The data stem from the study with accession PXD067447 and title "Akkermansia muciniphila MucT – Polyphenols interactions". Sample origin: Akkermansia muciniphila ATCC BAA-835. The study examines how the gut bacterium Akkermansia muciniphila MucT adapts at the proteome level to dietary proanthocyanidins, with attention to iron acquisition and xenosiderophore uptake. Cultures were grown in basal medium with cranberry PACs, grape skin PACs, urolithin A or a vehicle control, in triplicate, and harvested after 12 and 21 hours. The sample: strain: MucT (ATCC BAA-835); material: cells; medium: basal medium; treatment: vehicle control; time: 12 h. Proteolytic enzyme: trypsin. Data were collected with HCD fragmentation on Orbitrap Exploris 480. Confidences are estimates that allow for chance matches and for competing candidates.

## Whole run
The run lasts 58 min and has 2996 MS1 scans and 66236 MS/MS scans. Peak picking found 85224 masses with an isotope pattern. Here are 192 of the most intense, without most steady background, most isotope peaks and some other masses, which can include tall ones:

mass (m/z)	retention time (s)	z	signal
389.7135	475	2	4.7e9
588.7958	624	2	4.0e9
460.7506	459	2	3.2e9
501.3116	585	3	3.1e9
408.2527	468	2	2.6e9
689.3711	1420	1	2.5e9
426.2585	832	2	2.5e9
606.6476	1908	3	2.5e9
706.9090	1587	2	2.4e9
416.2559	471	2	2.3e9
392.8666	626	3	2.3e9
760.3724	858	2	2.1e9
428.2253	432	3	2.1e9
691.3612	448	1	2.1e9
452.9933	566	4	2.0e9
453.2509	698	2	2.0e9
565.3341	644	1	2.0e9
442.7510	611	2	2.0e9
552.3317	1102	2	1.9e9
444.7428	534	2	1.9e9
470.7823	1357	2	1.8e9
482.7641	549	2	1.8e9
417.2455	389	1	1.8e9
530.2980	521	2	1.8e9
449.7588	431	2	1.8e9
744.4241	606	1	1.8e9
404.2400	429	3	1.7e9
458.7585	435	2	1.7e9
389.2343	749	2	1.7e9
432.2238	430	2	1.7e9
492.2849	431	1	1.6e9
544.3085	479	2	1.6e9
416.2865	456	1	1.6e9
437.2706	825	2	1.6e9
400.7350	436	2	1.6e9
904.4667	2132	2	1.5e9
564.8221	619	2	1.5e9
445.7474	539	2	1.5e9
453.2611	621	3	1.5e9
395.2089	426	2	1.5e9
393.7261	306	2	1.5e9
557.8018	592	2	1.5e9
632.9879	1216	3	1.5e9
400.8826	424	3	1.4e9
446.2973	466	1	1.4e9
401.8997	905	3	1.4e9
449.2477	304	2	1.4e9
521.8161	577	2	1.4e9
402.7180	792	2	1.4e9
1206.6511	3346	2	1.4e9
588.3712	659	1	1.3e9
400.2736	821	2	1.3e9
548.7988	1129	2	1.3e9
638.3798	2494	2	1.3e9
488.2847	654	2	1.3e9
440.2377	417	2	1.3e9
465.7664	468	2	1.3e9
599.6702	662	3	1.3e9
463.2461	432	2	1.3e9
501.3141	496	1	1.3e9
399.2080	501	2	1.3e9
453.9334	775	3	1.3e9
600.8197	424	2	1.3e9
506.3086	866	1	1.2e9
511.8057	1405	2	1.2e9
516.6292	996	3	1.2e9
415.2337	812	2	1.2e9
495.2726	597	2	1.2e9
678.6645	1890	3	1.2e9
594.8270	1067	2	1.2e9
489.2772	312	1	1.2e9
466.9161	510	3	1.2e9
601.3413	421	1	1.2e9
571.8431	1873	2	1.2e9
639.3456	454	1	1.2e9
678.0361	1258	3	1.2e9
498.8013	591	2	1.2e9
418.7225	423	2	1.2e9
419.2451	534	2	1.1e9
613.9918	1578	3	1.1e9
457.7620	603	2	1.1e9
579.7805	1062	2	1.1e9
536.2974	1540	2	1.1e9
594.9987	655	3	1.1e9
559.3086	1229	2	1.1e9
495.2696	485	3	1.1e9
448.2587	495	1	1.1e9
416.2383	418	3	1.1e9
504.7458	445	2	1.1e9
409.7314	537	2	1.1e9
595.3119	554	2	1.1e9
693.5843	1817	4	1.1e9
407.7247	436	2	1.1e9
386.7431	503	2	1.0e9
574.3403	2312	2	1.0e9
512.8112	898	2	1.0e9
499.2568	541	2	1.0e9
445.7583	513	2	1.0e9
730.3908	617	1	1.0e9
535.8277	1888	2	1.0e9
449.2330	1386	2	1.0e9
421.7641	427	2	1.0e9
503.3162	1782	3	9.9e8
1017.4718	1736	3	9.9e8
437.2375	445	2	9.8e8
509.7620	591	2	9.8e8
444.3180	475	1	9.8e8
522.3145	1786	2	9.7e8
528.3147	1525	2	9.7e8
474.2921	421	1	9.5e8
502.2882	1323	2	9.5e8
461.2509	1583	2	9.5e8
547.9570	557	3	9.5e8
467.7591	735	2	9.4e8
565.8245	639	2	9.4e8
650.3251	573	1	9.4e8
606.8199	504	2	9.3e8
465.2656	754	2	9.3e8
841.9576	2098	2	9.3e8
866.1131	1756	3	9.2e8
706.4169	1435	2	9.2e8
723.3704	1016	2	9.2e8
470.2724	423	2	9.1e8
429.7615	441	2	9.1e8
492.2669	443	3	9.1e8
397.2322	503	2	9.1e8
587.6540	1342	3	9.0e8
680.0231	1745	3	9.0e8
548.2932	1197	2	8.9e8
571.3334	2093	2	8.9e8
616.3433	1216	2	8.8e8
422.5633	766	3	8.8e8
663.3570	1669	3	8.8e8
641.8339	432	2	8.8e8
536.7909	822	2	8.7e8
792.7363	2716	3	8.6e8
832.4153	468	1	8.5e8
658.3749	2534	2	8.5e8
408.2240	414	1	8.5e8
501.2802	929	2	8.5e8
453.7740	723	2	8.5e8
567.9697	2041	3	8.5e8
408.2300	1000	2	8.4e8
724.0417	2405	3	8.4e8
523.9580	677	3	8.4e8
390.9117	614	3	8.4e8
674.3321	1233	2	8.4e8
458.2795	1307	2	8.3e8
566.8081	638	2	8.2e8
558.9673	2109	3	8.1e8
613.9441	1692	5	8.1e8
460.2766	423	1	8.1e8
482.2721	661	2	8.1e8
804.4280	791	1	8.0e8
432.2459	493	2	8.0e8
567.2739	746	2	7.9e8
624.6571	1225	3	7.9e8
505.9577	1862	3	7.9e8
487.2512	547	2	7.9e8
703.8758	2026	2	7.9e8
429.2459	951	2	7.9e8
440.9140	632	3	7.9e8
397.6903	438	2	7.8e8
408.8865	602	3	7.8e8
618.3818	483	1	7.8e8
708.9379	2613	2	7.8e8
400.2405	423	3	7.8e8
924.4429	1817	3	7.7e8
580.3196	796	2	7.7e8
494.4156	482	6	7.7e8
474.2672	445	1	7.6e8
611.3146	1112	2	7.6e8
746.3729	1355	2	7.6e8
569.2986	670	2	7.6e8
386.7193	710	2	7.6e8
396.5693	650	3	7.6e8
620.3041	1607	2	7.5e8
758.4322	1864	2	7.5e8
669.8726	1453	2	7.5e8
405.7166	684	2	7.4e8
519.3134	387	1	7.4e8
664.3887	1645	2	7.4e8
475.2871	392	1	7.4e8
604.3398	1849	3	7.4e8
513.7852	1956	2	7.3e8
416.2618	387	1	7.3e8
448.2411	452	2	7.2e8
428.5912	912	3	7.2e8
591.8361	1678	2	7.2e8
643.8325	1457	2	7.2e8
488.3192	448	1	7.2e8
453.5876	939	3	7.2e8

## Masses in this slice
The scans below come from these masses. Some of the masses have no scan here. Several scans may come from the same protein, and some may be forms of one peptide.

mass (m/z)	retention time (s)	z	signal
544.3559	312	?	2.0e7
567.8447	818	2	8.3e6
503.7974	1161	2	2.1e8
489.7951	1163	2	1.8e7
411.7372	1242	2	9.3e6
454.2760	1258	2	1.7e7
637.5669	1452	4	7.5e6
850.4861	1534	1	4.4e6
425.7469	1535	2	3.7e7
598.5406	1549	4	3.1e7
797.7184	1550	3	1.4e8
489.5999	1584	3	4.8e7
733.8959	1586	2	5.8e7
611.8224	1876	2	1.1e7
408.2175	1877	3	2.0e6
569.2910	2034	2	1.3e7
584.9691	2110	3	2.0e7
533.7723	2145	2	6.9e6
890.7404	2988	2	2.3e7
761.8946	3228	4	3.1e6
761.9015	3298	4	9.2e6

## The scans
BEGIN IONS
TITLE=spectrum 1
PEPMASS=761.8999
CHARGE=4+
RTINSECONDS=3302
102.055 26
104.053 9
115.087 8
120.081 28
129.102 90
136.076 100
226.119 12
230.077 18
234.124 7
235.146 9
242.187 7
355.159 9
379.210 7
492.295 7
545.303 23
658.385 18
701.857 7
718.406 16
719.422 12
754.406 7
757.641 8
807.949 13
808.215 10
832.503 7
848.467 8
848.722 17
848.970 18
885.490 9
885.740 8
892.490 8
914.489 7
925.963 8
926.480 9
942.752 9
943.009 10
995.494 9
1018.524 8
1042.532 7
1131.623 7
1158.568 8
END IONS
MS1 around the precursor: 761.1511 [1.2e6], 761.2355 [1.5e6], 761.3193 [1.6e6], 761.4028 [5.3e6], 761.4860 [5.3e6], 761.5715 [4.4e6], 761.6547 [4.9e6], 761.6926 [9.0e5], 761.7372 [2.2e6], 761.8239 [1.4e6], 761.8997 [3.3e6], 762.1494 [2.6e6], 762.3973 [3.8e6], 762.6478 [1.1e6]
Ions assigned:
ion	m/z
y5	545.303
y6	658.385
y8	892.490
y9	995.494
b4	379.210
b5	492.295
b7	719.422
b8	832.503
b16++	925.963
prec-NH3++++	757.641
imm(E)	102.055
imm(F)	120.081
Rank 1: AGIHIINLEETEKC[+71.0371]LDKACSFLADLAR - 35%

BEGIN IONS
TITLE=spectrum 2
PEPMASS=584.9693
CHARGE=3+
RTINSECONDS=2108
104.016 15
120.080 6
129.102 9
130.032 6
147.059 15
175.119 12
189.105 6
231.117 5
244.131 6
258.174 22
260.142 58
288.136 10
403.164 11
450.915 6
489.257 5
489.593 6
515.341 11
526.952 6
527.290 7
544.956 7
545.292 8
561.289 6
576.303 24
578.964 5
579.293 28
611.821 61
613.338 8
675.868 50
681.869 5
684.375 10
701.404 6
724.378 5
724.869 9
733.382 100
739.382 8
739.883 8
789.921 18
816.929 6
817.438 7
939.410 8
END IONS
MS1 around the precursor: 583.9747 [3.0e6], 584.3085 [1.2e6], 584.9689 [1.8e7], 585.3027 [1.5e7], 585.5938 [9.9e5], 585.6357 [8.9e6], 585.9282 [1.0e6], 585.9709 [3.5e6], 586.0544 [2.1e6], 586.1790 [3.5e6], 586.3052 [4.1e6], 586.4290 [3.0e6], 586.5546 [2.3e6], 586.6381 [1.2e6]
Ions assigned:
ion	m/z
y1	175.119
y4	515.341
y4++	258.174
y6	701.404
y10++	576.303
y11++	611.821
y12++	675.868
y12+++	450.915
y13++	733.382
y13+++	489.257
y14++	789.921
y14+++	526.952
b2	288.136
b3	403.164
b8	939.410
y5-NH3	613.338
y6-NH3	684.375
y13-H2O++	724.378
y13-NH3++	724.869
a1	147.059
a2	260.142
prec-H2O+++	578.964
prec-NH3+++	579.293
int(DK)	244.131
imm(F)	120.080
y13+++ 13C	489.593
y14+++ 13C	527.290
Rank 1: C[+71.0371]LDKACSFLADLARR - 90%

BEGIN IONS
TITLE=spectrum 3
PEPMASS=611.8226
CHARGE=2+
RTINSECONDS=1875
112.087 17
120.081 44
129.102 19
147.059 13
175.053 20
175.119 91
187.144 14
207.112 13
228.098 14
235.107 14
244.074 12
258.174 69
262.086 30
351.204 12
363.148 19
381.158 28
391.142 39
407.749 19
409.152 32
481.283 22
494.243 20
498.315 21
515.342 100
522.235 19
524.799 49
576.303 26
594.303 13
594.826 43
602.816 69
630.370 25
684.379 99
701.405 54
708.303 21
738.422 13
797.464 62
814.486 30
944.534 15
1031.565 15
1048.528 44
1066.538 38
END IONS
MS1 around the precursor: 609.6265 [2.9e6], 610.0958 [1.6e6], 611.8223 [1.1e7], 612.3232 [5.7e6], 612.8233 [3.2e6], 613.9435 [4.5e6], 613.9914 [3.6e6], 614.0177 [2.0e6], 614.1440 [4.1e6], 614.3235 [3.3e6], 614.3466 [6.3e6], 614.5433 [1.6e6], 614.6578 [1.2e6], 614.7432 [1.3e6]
Relative to scan 2, the neutral mass is about 530.26 Da lighter. Shared peaks include scan 2's y1, y4, y6 and y10++. Shifted by that mass, divided by the ion's charge: scan 2's b8 to 409.152 (b4 here), y14++ to 524.799 (y9++ here).
Ions assigned:
ion	m/z
y1	175.119
y4	515.342
y5	630.370
y6	701.405
y6++	351.204
y7	814.486
y7++	407.749
y8++	481.283
y9++	524.799
y10++	576.303
b2	175.053
b3	262.086
b4	409.152
b5	522.235
b7	708.303
b10	1048.528
y4-NH3	498.315
y6-NH3	684.379
y7-NH3	797.464
y8-NH3	944.534
y9-NH3	1031.565
b3-H2O	244.074
b4-H2O	391.142
a2	147.059
a4	381.158
a5	494.243
prec-H2O++	602.816
int(SF-CO)	207.112
int(SF)	235.107
imm(R-NH3)	112.087
imm(F)	120.081
Rank 1: ACSFLADLARR - 99%

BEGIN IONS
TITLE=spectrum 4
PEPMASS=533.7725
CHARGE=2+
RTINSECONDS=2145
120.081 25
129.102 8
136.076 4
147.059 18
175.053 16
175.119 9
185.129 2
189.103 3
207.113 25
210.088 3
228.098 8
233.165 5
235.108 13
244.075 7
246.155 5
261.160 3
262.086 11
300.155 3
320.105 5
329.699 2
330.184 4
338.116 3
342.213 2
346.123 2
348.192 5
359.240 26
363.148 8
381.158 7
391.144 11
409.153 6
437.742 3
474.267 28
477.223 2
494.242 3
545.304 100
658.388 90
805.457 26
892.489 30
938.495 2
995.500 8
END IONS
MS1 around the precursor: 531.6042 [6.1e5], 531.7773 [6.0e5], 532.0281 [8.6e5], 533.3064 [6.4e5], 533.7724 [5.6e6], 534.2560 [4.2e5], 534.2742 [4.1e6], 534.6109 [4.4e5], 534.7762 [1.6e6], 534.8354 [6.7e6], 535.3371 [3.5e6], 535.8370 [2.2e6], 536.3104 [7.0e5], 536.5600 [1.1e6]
Compared with scan 3, the neutral mass is about 156.10 Da lighter. Shared peaks include scan 3's b2, b3, b4 and y1. Shifted by that mass, divided by the ion's charge: scan 3's y4 to 359.240 (y3 here), y5 to 474.267 (y4 here), y6 to 545.304 (y5 here), y7 to 658.388 (y6 here), y7++ to 329.699 (y6++ here).
Ions assigned:
ion	m/z
y1	175.119
y2	246.155
y3	359.240
y4	474.267
y5	545.304
y6	658.388
y6++	329.699
y7	805.457
y8	892.489
y9	995.500
b2	175.053
b3	262.086
b4	409.153
y3-NH3	342.213
y8-H2O++	437.742
b3-H2O	244.075
b4-H2O	391.144
a2	147.059
a4	381.158
int(LA)	185.129
int(SF-CO)	207.113
int(FL-CO)	233.165
int(SF)	235.108
int(FL)	261.160
int(LAD)	300.155
int(CSF-H2O)	320.105
int(SFL-H2O)	330.184
int(CSF)	338.116
int(SFL)	348.192
imm(F)	120.081
Rank 1: ACSFLADLAR - 99%

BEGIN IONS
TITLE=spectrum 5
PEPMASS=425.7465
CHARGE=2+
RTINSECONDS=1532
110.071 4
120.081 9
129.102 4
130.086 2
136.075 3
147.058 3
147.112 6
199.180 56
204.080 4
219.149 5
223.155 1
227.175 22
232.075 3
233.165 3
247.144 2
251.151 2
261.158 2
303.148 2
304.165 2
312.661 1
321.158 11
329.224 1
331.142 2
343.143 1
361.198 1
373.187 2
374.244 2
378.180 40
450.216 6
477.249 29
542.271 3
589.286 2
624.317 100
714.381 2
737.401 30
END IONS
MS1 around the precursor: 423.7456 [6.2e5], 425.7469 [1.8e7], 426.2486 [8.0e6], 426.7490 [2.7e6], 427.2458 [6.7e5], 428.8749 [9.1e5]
Ions assigned:
ion	m/z
y1	147.112
y2	321.158
y3	378.180
y4	477.249
y5	624.317
y5++	312.661
y6	737.401
b2	227.175
b3	374.244
y1-H2O	129.102
y1-NH3	130.086
y2-H2O	303.148
a2	199.180
int(GC[+71.0371]-CO)	204.080
int(FV-CO)	219.149
int(GC[+71.0371])	232.075
int(LF-CO)	233.165
int(FV)	247.144
int(LF)	261.158
int(FVG)	304.165
int(VGC[+71.0371])	331.142
imm(F)	120.081
Rank 1: ILFVGC[+71.0371]K - 90%

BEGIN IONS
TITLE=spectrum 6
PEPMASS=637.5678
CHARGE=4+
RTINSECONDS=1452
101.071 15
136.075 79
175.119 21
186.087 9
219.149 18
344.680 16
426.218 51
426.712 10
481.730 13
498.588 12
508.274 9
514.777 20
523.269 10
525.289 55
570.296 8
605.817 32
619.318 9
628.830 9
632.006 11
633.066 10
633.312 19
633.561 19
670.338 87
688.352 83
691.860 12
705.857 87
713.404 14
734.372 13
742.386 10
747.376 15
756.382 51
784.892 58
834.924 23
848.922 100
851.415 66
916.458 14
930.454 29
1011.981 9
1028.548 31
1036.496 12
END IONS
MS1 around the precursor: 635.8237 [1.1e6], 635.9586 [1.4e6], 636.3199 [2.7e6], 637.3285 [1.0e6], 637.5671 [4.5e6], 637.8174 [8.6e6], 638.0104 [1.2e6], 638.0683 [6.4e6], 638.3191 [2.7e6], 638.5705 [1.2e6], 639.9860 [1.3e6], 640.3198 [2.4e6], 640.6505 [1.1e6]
Ions assigned:
ion	m/z
y1	175.119
y3	426.218
y4	525.289
y5	688.352
y5++	344.680
y6	851.415
y8	1036.496
b10++	570.296
b11++	605.817
b12++	670.338
b13++	705.857
b14++	756.382
b15++	784.892
b16++	848.922
b17++	930.454
b18++	1011.981
y7-NH3++	481.730
b14-H2O++	747.376
prec-H2O++++	633.066
prec-NH3++++	633.312
int(GQ)	186.087
imm(Q)	101.071
imm(Y)	136.075
prec-NH3++++ 13C	633.561
Rank 1: RQAQEAVREAAEATGQYYVNHR - 99%

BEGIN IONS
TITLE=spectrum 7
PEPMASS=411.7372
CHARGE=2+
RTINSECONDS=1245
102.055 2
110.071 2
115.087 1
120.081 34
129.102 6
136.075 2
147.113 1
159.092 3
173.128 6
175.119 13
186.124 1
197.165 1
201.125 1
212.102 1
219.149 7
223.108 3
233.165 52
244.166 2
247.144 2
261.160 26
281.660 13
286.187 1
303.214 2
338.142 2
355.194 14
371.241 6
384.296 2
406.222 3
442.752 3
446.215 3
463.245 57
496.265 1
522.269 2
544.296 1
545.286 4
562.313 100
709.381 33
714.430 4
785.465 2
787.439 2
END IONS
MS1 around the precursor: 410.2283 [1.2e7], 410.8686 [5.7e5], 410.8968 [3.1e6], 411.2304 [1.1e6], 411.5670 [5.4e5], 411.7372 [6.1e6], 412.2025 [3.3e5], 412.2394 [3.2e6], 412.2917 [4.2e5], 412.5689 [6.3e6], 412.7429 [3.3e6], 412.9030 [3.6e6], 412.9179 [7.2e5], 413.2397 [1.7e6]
Ions assigned:
ion	m/z
y1	175.119
y2	303.214
y3	406.222
y4	463.245
y5	562.313
y5++	281.660
y6	709.381
y6++	355.194
b2	261.160
y2-NH3	286.187
y4-NH3	446.215
y5-NH3	545.286
a2	233.165
int(FV-CO)	219.149
int(FV)	247.144
imm(F)	120.081
Rank 1: LFVGCKR - 99%

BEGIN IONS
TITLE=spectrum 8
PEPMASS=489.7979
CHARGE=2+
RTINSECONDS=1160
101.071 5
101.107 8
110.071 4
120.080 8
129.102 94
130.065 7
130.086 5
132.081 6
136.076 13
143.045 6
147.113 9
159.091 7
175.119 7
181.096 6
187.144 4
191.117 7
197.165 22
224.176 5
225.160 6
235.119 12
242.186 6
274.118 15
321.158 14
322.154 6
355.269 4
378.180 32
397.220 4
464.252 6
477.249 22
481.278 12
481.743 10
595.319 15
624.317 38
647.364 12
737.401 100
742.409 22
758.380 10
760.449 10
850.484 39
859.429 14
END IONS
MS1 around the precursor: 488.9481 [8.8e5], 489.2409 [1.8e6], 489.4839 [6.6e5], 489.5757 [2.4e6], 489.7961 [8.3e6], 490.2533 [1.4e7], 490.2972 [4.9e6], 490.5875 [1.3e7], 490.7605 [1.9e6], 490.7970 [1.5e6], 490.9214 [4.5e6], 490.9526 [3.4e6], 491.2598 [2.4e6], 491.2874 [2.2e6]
Relative to scan 5, this peptide measures about 128.10 Da heavier. Shared peaks include that scan's y1, y2, y3, y4, y5 and y6. Shifted by that mass: that scan's b2 to 355.269 (b3 here).
Ions assigned:
ion	m/z
y1	147.113
y2	321.158
y3	378.180
y4	477.249
y5	624.317
y6	737.401
y7	850.484
b2	242.186
b3	355.269
y1-H2O	129.102
y1-NH3	130.086
b2-H2O	224.176
b2-NH3	225.160
a1	101.107
prec-NH3++	481.278
imm(F)	120.080
Rank 1: KILFVGC[+71.0371]K - 90%

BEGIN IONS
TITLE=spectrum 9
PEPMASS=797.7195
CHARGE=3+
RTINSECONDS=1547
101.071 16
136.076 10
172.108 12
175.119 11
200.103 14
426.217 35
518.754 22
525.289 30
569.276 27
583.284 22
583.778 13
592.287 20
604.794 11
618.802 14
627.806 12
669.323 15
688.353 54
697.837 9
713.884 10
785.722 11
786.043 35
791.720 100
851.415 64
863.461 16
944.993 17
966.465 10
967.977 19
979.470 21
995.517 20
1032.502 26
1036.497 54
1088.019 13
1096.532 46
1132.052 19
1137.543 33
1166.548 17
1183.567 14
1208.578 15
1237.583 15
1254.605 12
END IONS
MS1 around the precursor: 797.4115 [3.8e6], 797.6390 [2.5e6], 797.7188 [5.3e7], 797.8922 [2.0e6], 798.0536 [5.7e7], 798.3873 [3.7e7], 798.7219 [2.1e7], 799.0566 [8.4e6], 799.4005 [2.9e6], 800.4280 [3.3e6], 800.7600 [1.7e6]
Against scan 6, this peptide measures about 156.11 Da lighter. The peaks in common include that scan's y1, y3, y4, y5, y6 and y8. Moved by the same mass, divided by the ion's charge: that scan's b12++ to 592.287 (b11++ here), b13++ to 627.806 (b12++ here).
Ions assigned:
ion	m/z
y1	175.119
y3	426.217
y4	525.289
y5	688.353
y6	851.415
y7	979.470
y8	1036.497
y8++	518.754
y9	1137.543
y9++	569.276
y10	1208.578
y10++	604.794
y17++	967.977
y18++	1032.502
y19++	1096.532
y20++	1132.052
b2	200.103
b11	1183.567
b11++	592.287
b12	1254.605
b12++	627.806
y19-NH3++	1088.019
b9-NH3	966.465
b11-NH3	1166.548
b11-H2O++	583.284
b11-NH3++	583.778
b12-NH3	1237.583
b12-H2O++	618.802
b14-H2O++	697.837
a1	101.071
a2	172.108
prec-H2O+++	791.720
imm(Y)	136.076
Rank 1: QAQEAVREAAEATGQYYVNHR - 99%

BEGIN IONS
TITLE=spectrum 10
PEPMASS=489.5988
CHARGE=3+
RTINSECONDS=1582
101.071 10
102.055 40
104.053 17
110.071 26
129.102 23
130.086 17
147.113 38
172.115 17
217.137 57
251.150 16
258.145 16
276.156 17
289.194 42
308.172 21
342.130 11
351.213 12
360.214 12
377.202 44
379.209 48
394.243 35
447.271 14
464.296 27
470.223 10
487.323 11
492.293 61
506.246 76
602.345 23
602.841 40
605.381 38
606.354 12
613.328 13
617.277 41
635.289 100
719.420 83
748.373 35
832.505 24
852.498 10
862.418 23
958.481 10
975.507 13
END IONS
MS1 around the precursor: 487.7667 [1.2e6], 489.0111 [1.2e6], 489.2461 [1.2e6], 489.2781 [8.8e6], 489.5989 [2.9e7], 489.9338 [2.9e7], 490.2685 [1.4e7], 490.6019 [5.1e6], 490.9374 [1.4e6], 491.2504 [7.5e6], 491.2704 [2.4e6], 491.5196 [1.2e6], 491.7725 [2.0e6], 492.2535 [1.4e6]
Ions assigned:
ion	m/z
y1	147.113
y2	276.156
y3	377.202
y4	506.246
y5	635.289
y6	748.373
y7	862.418
y8	975.507
y10++	613.328
b4	379.209
b5	492.293
b6	605.381
b7	719.420
b7++	360.214
b8	832.505
y1-H2O	129.102
y1-NH3	130.086
y2-H2O	258.145
y5-H2O	617.277
y8-NH3	958.481
a2	101.071
a4	351.213
a5	464.296
int(IH)	251.150
int(GIH)	308.172
imm(E)	102.055
imm(H)	110.071
Rank 1: AGIHIINLEETEK - 99%

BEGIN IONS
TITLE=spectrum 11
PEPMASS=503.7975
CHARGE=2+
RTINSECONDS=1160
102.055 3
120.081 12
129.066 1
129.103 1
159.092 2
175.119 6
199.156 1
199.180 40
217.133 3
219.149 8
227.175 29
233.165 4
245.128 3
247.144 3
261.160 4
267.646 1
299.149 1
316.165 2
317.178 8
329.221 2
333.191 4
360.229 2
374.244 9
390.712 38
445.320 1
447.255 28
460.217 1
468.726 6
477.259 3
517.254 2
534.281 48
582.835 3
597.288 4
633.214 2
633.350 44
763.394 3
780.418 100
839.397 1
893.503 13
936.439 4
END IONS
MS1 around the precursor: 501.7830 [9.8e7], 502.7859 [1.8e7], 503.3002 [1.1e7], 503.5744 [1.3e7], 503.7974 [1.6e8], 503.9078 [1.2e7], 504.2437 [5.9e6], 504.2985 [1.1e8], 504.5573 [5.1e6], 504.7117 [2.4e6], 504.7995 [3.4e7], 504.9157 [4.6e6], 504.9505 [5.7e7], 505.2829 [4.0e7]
Relative to scan 5, the neutral mass is about 156.10 Da heavier. Recurring here: scan 5's b2 and b3. Shifted by that mass, divided by the ion's charge: scan 5's y2 to 477.259 (y3 here), y3 to 534.281 (y4 here), y4 to 633.350 (y5 here), y5 to 780.418 (y6 here), y5++ to 390.712 (y6++ here).
Ions assigned:
ion	m/z
y1	175.119
y3	477.259
y4	534.281
y4++	267.646
y5	633.350
y5++	317.178
y6	780.418
y6++	390.712
y7	893.503
y7++	447.255
b2	227.175
b3	374.244
y4-NH3	517.254
y6-NH3	763.394
a2	199.180
int(FV-CO)	219.149
int(LF-CO)	233.165
int(FV)	247.144
int(LF)	261.160
int(LFV)	360.229
imm(F)	120.081
Rank 1: ILFVGC[+71.0371]KR - 75%

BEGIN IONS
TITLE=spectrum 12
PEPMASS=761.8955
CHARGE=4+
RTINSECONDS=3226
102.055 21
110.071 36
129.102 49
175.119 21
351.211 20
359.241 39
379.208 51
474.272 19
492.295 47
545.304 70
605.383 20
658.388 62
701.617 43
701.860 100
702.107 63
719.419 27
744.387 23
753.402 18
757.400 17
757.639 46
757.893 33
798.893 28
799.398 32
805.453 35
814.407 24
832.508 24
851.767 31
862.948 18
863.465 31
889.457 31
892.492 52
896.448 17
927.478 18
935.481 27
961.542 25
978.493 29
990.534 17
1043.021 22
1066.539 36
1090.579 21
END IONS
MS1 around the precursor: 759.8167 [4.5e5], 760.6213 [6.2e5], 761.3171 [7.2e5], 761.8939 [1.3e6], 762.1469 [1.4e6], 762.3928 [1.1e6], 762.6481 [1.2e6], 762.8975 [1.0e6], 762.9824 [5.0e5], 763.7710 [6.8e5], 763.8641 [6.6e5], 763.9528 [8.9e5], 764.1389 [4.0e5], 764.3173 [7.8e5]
Against scan 10, the neutral mass is about 1577.78 Da heavier. Shared peaks include that scan's b4, b5, b6, b7 and b8.
Ions assigned:
ion	m/z
y1	175.119
y3	359.241
y4	474.272
y5	545.304
y6	658.388
y7	805.453
y8	892.492
y9	1066.539
y14++	798.893
y15++	862.948
y16++	927.478
y22+++	851.767
y23+++	889.457
b4	379.208
b5	492.295
b6	605.383
b7	719.419
b8	832.508
b9	961.542
b10	1090.579
b7-H2O++	351.211
prec-H2O++++	757.400
prec-NH3++++	757.639
imm(E)	102.055
imm(H)	110.071
prec-NH3++++ 13C	757.893
y14++ 13C	799.398
Rank 1: AGIHIINLEETEKCLDKAC[+71.0371]SFLADLAR - 70%

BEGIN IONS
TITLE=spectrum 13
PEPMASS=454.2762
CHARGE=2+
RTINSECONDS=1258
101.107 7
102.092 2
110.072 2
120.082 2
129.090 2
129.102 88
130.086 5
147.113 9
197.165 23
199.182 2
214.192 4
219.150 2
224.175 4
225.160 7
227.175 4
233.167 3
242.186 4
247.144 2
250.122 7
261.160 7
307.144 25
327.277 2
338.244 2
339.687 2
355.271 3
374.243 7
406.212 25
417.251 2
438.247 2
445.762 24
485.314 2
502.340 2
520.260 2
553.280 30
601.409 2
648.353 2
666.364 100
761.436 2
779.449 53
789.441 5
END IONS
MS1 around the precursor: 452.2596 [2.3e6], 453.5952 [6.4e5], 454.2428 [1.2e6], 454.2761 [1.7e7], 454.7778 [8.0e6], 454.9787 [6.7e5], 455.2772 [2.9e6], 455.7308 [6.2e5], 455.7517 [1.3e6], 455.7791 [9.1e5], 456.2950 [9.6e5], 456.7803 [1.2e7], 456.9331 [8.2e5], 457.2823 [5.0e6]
Relative to scan 8, this peptide measures about 71.04 Da lighter. Shared peaks include that scan's b2, b3 and y1. Moved by the same mass: that scan's y2 to 250.122, y3 to 307.144, y4 to 406.212, y5 to 553.280, y6 to 666.364.
Ions assigned:
ion	m/z
y1	147.113
y2	250.122
y3	307.144
y4	406.212
y5	553.280
y6	666.364
y7	779.449
b2	242.186
b3	355.271
b4	502.340
b5	601.409
b7	761.436
y1-H2O	129.102
y1-NH3	130.086
b2-H2O	224.175
b2-NH3	225.160
b3-NH3	338.244
b4-NH3	485.314
a1	101.107
a2	214.192
a3	327.277
prec-NH3++	445.762
int(IL-CO)	199.182
int(FV-CO)	219.150
int(IL)	227.175
int(LF-CO)	233.167
int(FV)	247.144
int(LF)	261.160
int(ILF)	374.243
int(LFVG)	417.251
imm(F)	120.082
Rank 1: KILFVGCK - 99%

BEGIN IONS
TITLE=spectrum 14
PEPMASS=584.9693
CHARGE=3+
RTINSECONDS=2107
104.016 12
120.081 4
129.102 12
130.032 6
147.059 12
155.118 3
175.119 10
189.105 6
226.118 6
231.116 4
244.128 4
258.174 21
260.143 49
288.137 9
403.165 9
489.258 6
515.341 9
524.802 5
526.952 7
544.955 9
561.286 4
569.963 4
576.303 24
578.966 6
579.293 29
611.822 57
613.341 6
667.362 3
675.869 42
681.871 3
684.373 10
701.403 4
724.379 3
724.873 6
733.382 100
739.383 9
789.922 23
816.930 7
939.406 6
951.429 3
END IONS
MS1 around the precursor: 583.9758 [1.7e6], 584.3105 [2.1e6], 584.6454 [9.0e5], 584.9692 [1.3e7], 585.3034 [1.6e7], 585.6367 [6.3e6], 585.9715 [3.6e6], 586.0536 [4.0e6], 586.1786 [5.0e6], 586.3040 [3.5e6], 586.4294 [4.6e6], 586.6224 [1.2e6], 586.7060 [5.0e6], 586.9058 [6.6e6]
Same precursor as scan 2 and at about the same time. The peaks in common include that scan's y6, y10++, y11++, y12++, y13++, y13+++, y14++ and y14+++.
Ions assigned:
ion	m/z
y1	175.119
y4	515.341
y4++	258.174
y6	701.403
y9++	524.802
y10++	576.303
y11++	611.822
y12++	675.869
y13++	733.382
y13+++	489.258
y14++	789.922
y14+++	526.952
b2	288.137
b3	403.165
b8	939.406
y5-NH3	613.341
y6-NH3	684.373
y12-NH3++	667.362
y13-H2O++	724.379
y13-NH3++	724.873
a1	147.059
a2	260.143
prec-H2O+++	578.966
prec-NH3+++	579.293
int(DK)	244.128
imm(F)	120.081
Rank 1: C[+71.0371]LDKACSFLADLARR - 90%

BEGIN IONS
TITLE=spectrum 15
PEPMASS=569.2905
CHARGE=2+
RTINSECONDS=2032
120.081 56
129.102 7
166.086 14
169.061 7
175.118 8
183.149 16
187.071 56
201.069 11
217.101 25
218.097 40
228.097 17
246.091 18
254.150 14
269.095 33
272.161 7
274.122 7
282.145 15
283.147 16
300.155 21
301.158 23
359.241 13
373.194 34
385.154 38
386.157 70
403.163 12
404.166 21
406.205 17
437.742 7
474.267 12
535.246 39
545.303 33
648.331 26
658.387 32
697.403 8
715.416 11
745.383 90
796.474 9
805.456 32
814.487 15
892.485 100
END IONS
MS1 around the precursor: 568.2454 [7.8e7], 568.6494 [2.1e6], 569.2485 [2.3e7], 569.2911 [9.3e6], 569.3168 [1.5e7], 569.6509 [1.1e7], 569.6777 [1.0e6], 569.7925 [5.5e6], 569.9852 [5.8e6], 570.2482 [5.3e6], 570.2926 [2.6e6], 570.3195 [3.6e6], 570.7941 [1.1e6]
Against scan 4, this peptide measures about 71.04 Da heavier. The peaks in common include scan 4's y1, y3, y4, y5, y6, y7 and y8. Shifted by that mass: scan 4's b2 to 246.091.
Ions assigned:
ion	m/z
y1	175.118
y3	359.241
y4	474.267
y5	545.303
y6	658.387
y7	805.456
y8	892.485
b2	246.091
y8-H2O++	437.742
a2	218.097
int(LAD)	300.155
imm(F)	120.081
Rank 1: AC[+71.0371]SFLADLAR - 75%

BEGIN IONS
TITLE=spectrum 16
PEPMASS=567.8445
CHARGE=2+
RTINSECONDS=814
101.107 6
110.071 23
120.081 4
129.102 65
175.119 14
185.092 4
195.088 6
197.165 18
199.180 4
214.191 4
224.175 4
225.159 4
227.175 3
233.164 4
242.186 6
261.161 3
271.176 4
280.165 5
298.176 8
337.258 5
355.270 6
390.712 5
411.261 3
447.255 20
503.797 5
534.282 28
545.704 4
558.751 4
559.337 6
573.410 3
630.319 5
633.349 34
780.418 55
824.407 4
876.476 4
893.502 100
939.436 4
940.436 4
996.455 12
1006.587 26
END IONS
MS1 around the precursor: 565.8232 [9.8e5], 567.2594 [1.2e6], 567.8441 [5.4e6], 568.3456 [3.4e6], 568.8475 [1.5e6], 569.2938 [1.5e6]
Relative to scan 8, this peptide measures about 156.09 Da heavier. Recurring here: scan 8's b2 and b3. Moved by the same mass: scan 8's y3 to 534.282 (y4 here), y4 to 633.349 (y5 here), y5 to 780.418 (y6 here), y6 to 893.502 (y7 here), y7 to 1006.587 (y8 here).
Ions assigned:
ion	m/z
y1	175.119
y4	534.282
y5	633.349
y6	780.418
y6++	390.712
y7	893.502
y7++	447.255
y8	1006.587
y8++	503.797
b2	242.186
b3	355.270
y7-NH3	876.476
b2-H2O	224.175
b2-NH3	225.159
b3-H2O	337.258
a1	101.107
a2	214.191
int(IL-CO)	199.180
int(IL)	227.175
int(LF-CO)	233.164
int(LF)	261.161
imm(F)	120.081
Rank 1: KILFVGC[+71.0371]KR - 75%

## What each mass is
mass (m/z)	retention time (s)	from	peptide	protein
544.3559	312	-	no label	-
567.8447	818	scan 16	KILFVGC[+71.0371]KR (uncertain)	rpsB, if the peptide is right
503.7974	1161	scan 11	ILFVGC[+71.0371]KR (uncertain)	rpsB, if the peptide is right
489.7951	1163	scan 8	KILFVGC[+71.0371]K	rpsB
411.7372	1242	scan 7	LFVGCKR	rpsB
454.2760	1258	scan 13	KILFVGCK	rpsB
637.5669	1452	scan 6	RQAQEAVREAAEATGQYYVNHR	rpsB
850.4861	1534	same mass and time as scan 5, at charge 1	ILFVGC[+71.0371]K	rpsB
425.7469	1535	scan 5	ILFVGC[+71.0371]K	rpsB
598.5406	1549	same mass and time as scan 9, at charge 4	QAQEAVREAAEATGQYYVNHR	rpsB
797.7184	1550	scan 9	QAQEAVREAAEATGQYYVNHR	rpsB
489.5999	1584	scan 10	AGIHIINLEETEK	rpsB
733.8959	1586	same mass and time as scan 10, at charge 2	AGIHIINLEETEK	rpsB
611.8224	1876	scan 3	ACSFLADLARR	rpsB
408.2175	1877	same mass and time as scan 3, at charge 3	ACSFLADLARR	rpsB
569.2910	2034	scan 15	AC[+71.0371]SFLADLAR (uncertain)	rpsB, if the peptide is right
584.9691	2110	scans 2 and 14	C[+71.0371]LDKACSFLADLARR	rpsB
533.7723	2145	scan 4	ACSFLADLAR	rpsB
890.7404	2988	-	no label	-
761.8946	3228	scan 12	AGIHIINLEETEKCLDKAC[+71.0371]SFLADLAR (uncertain)	rpsB, if the peptide is right
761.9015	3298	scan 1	AGIHIINLEETEKC[+71.0371]LDKACSFLADLAR (only a guess)	rpsB, if the peptide is right

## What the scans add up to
- Scans 2, 3, 4, 5, 6, 7, 8, 9, 10, 13 and 14: 9 peptides of Small ribosomal subunit protein uS2 (rpsB, B2UPX6). These scans cover residues 36-63 and 66-95 of its 231 residues. Scans 1, 11, 12, 15 and 16 may belong here too.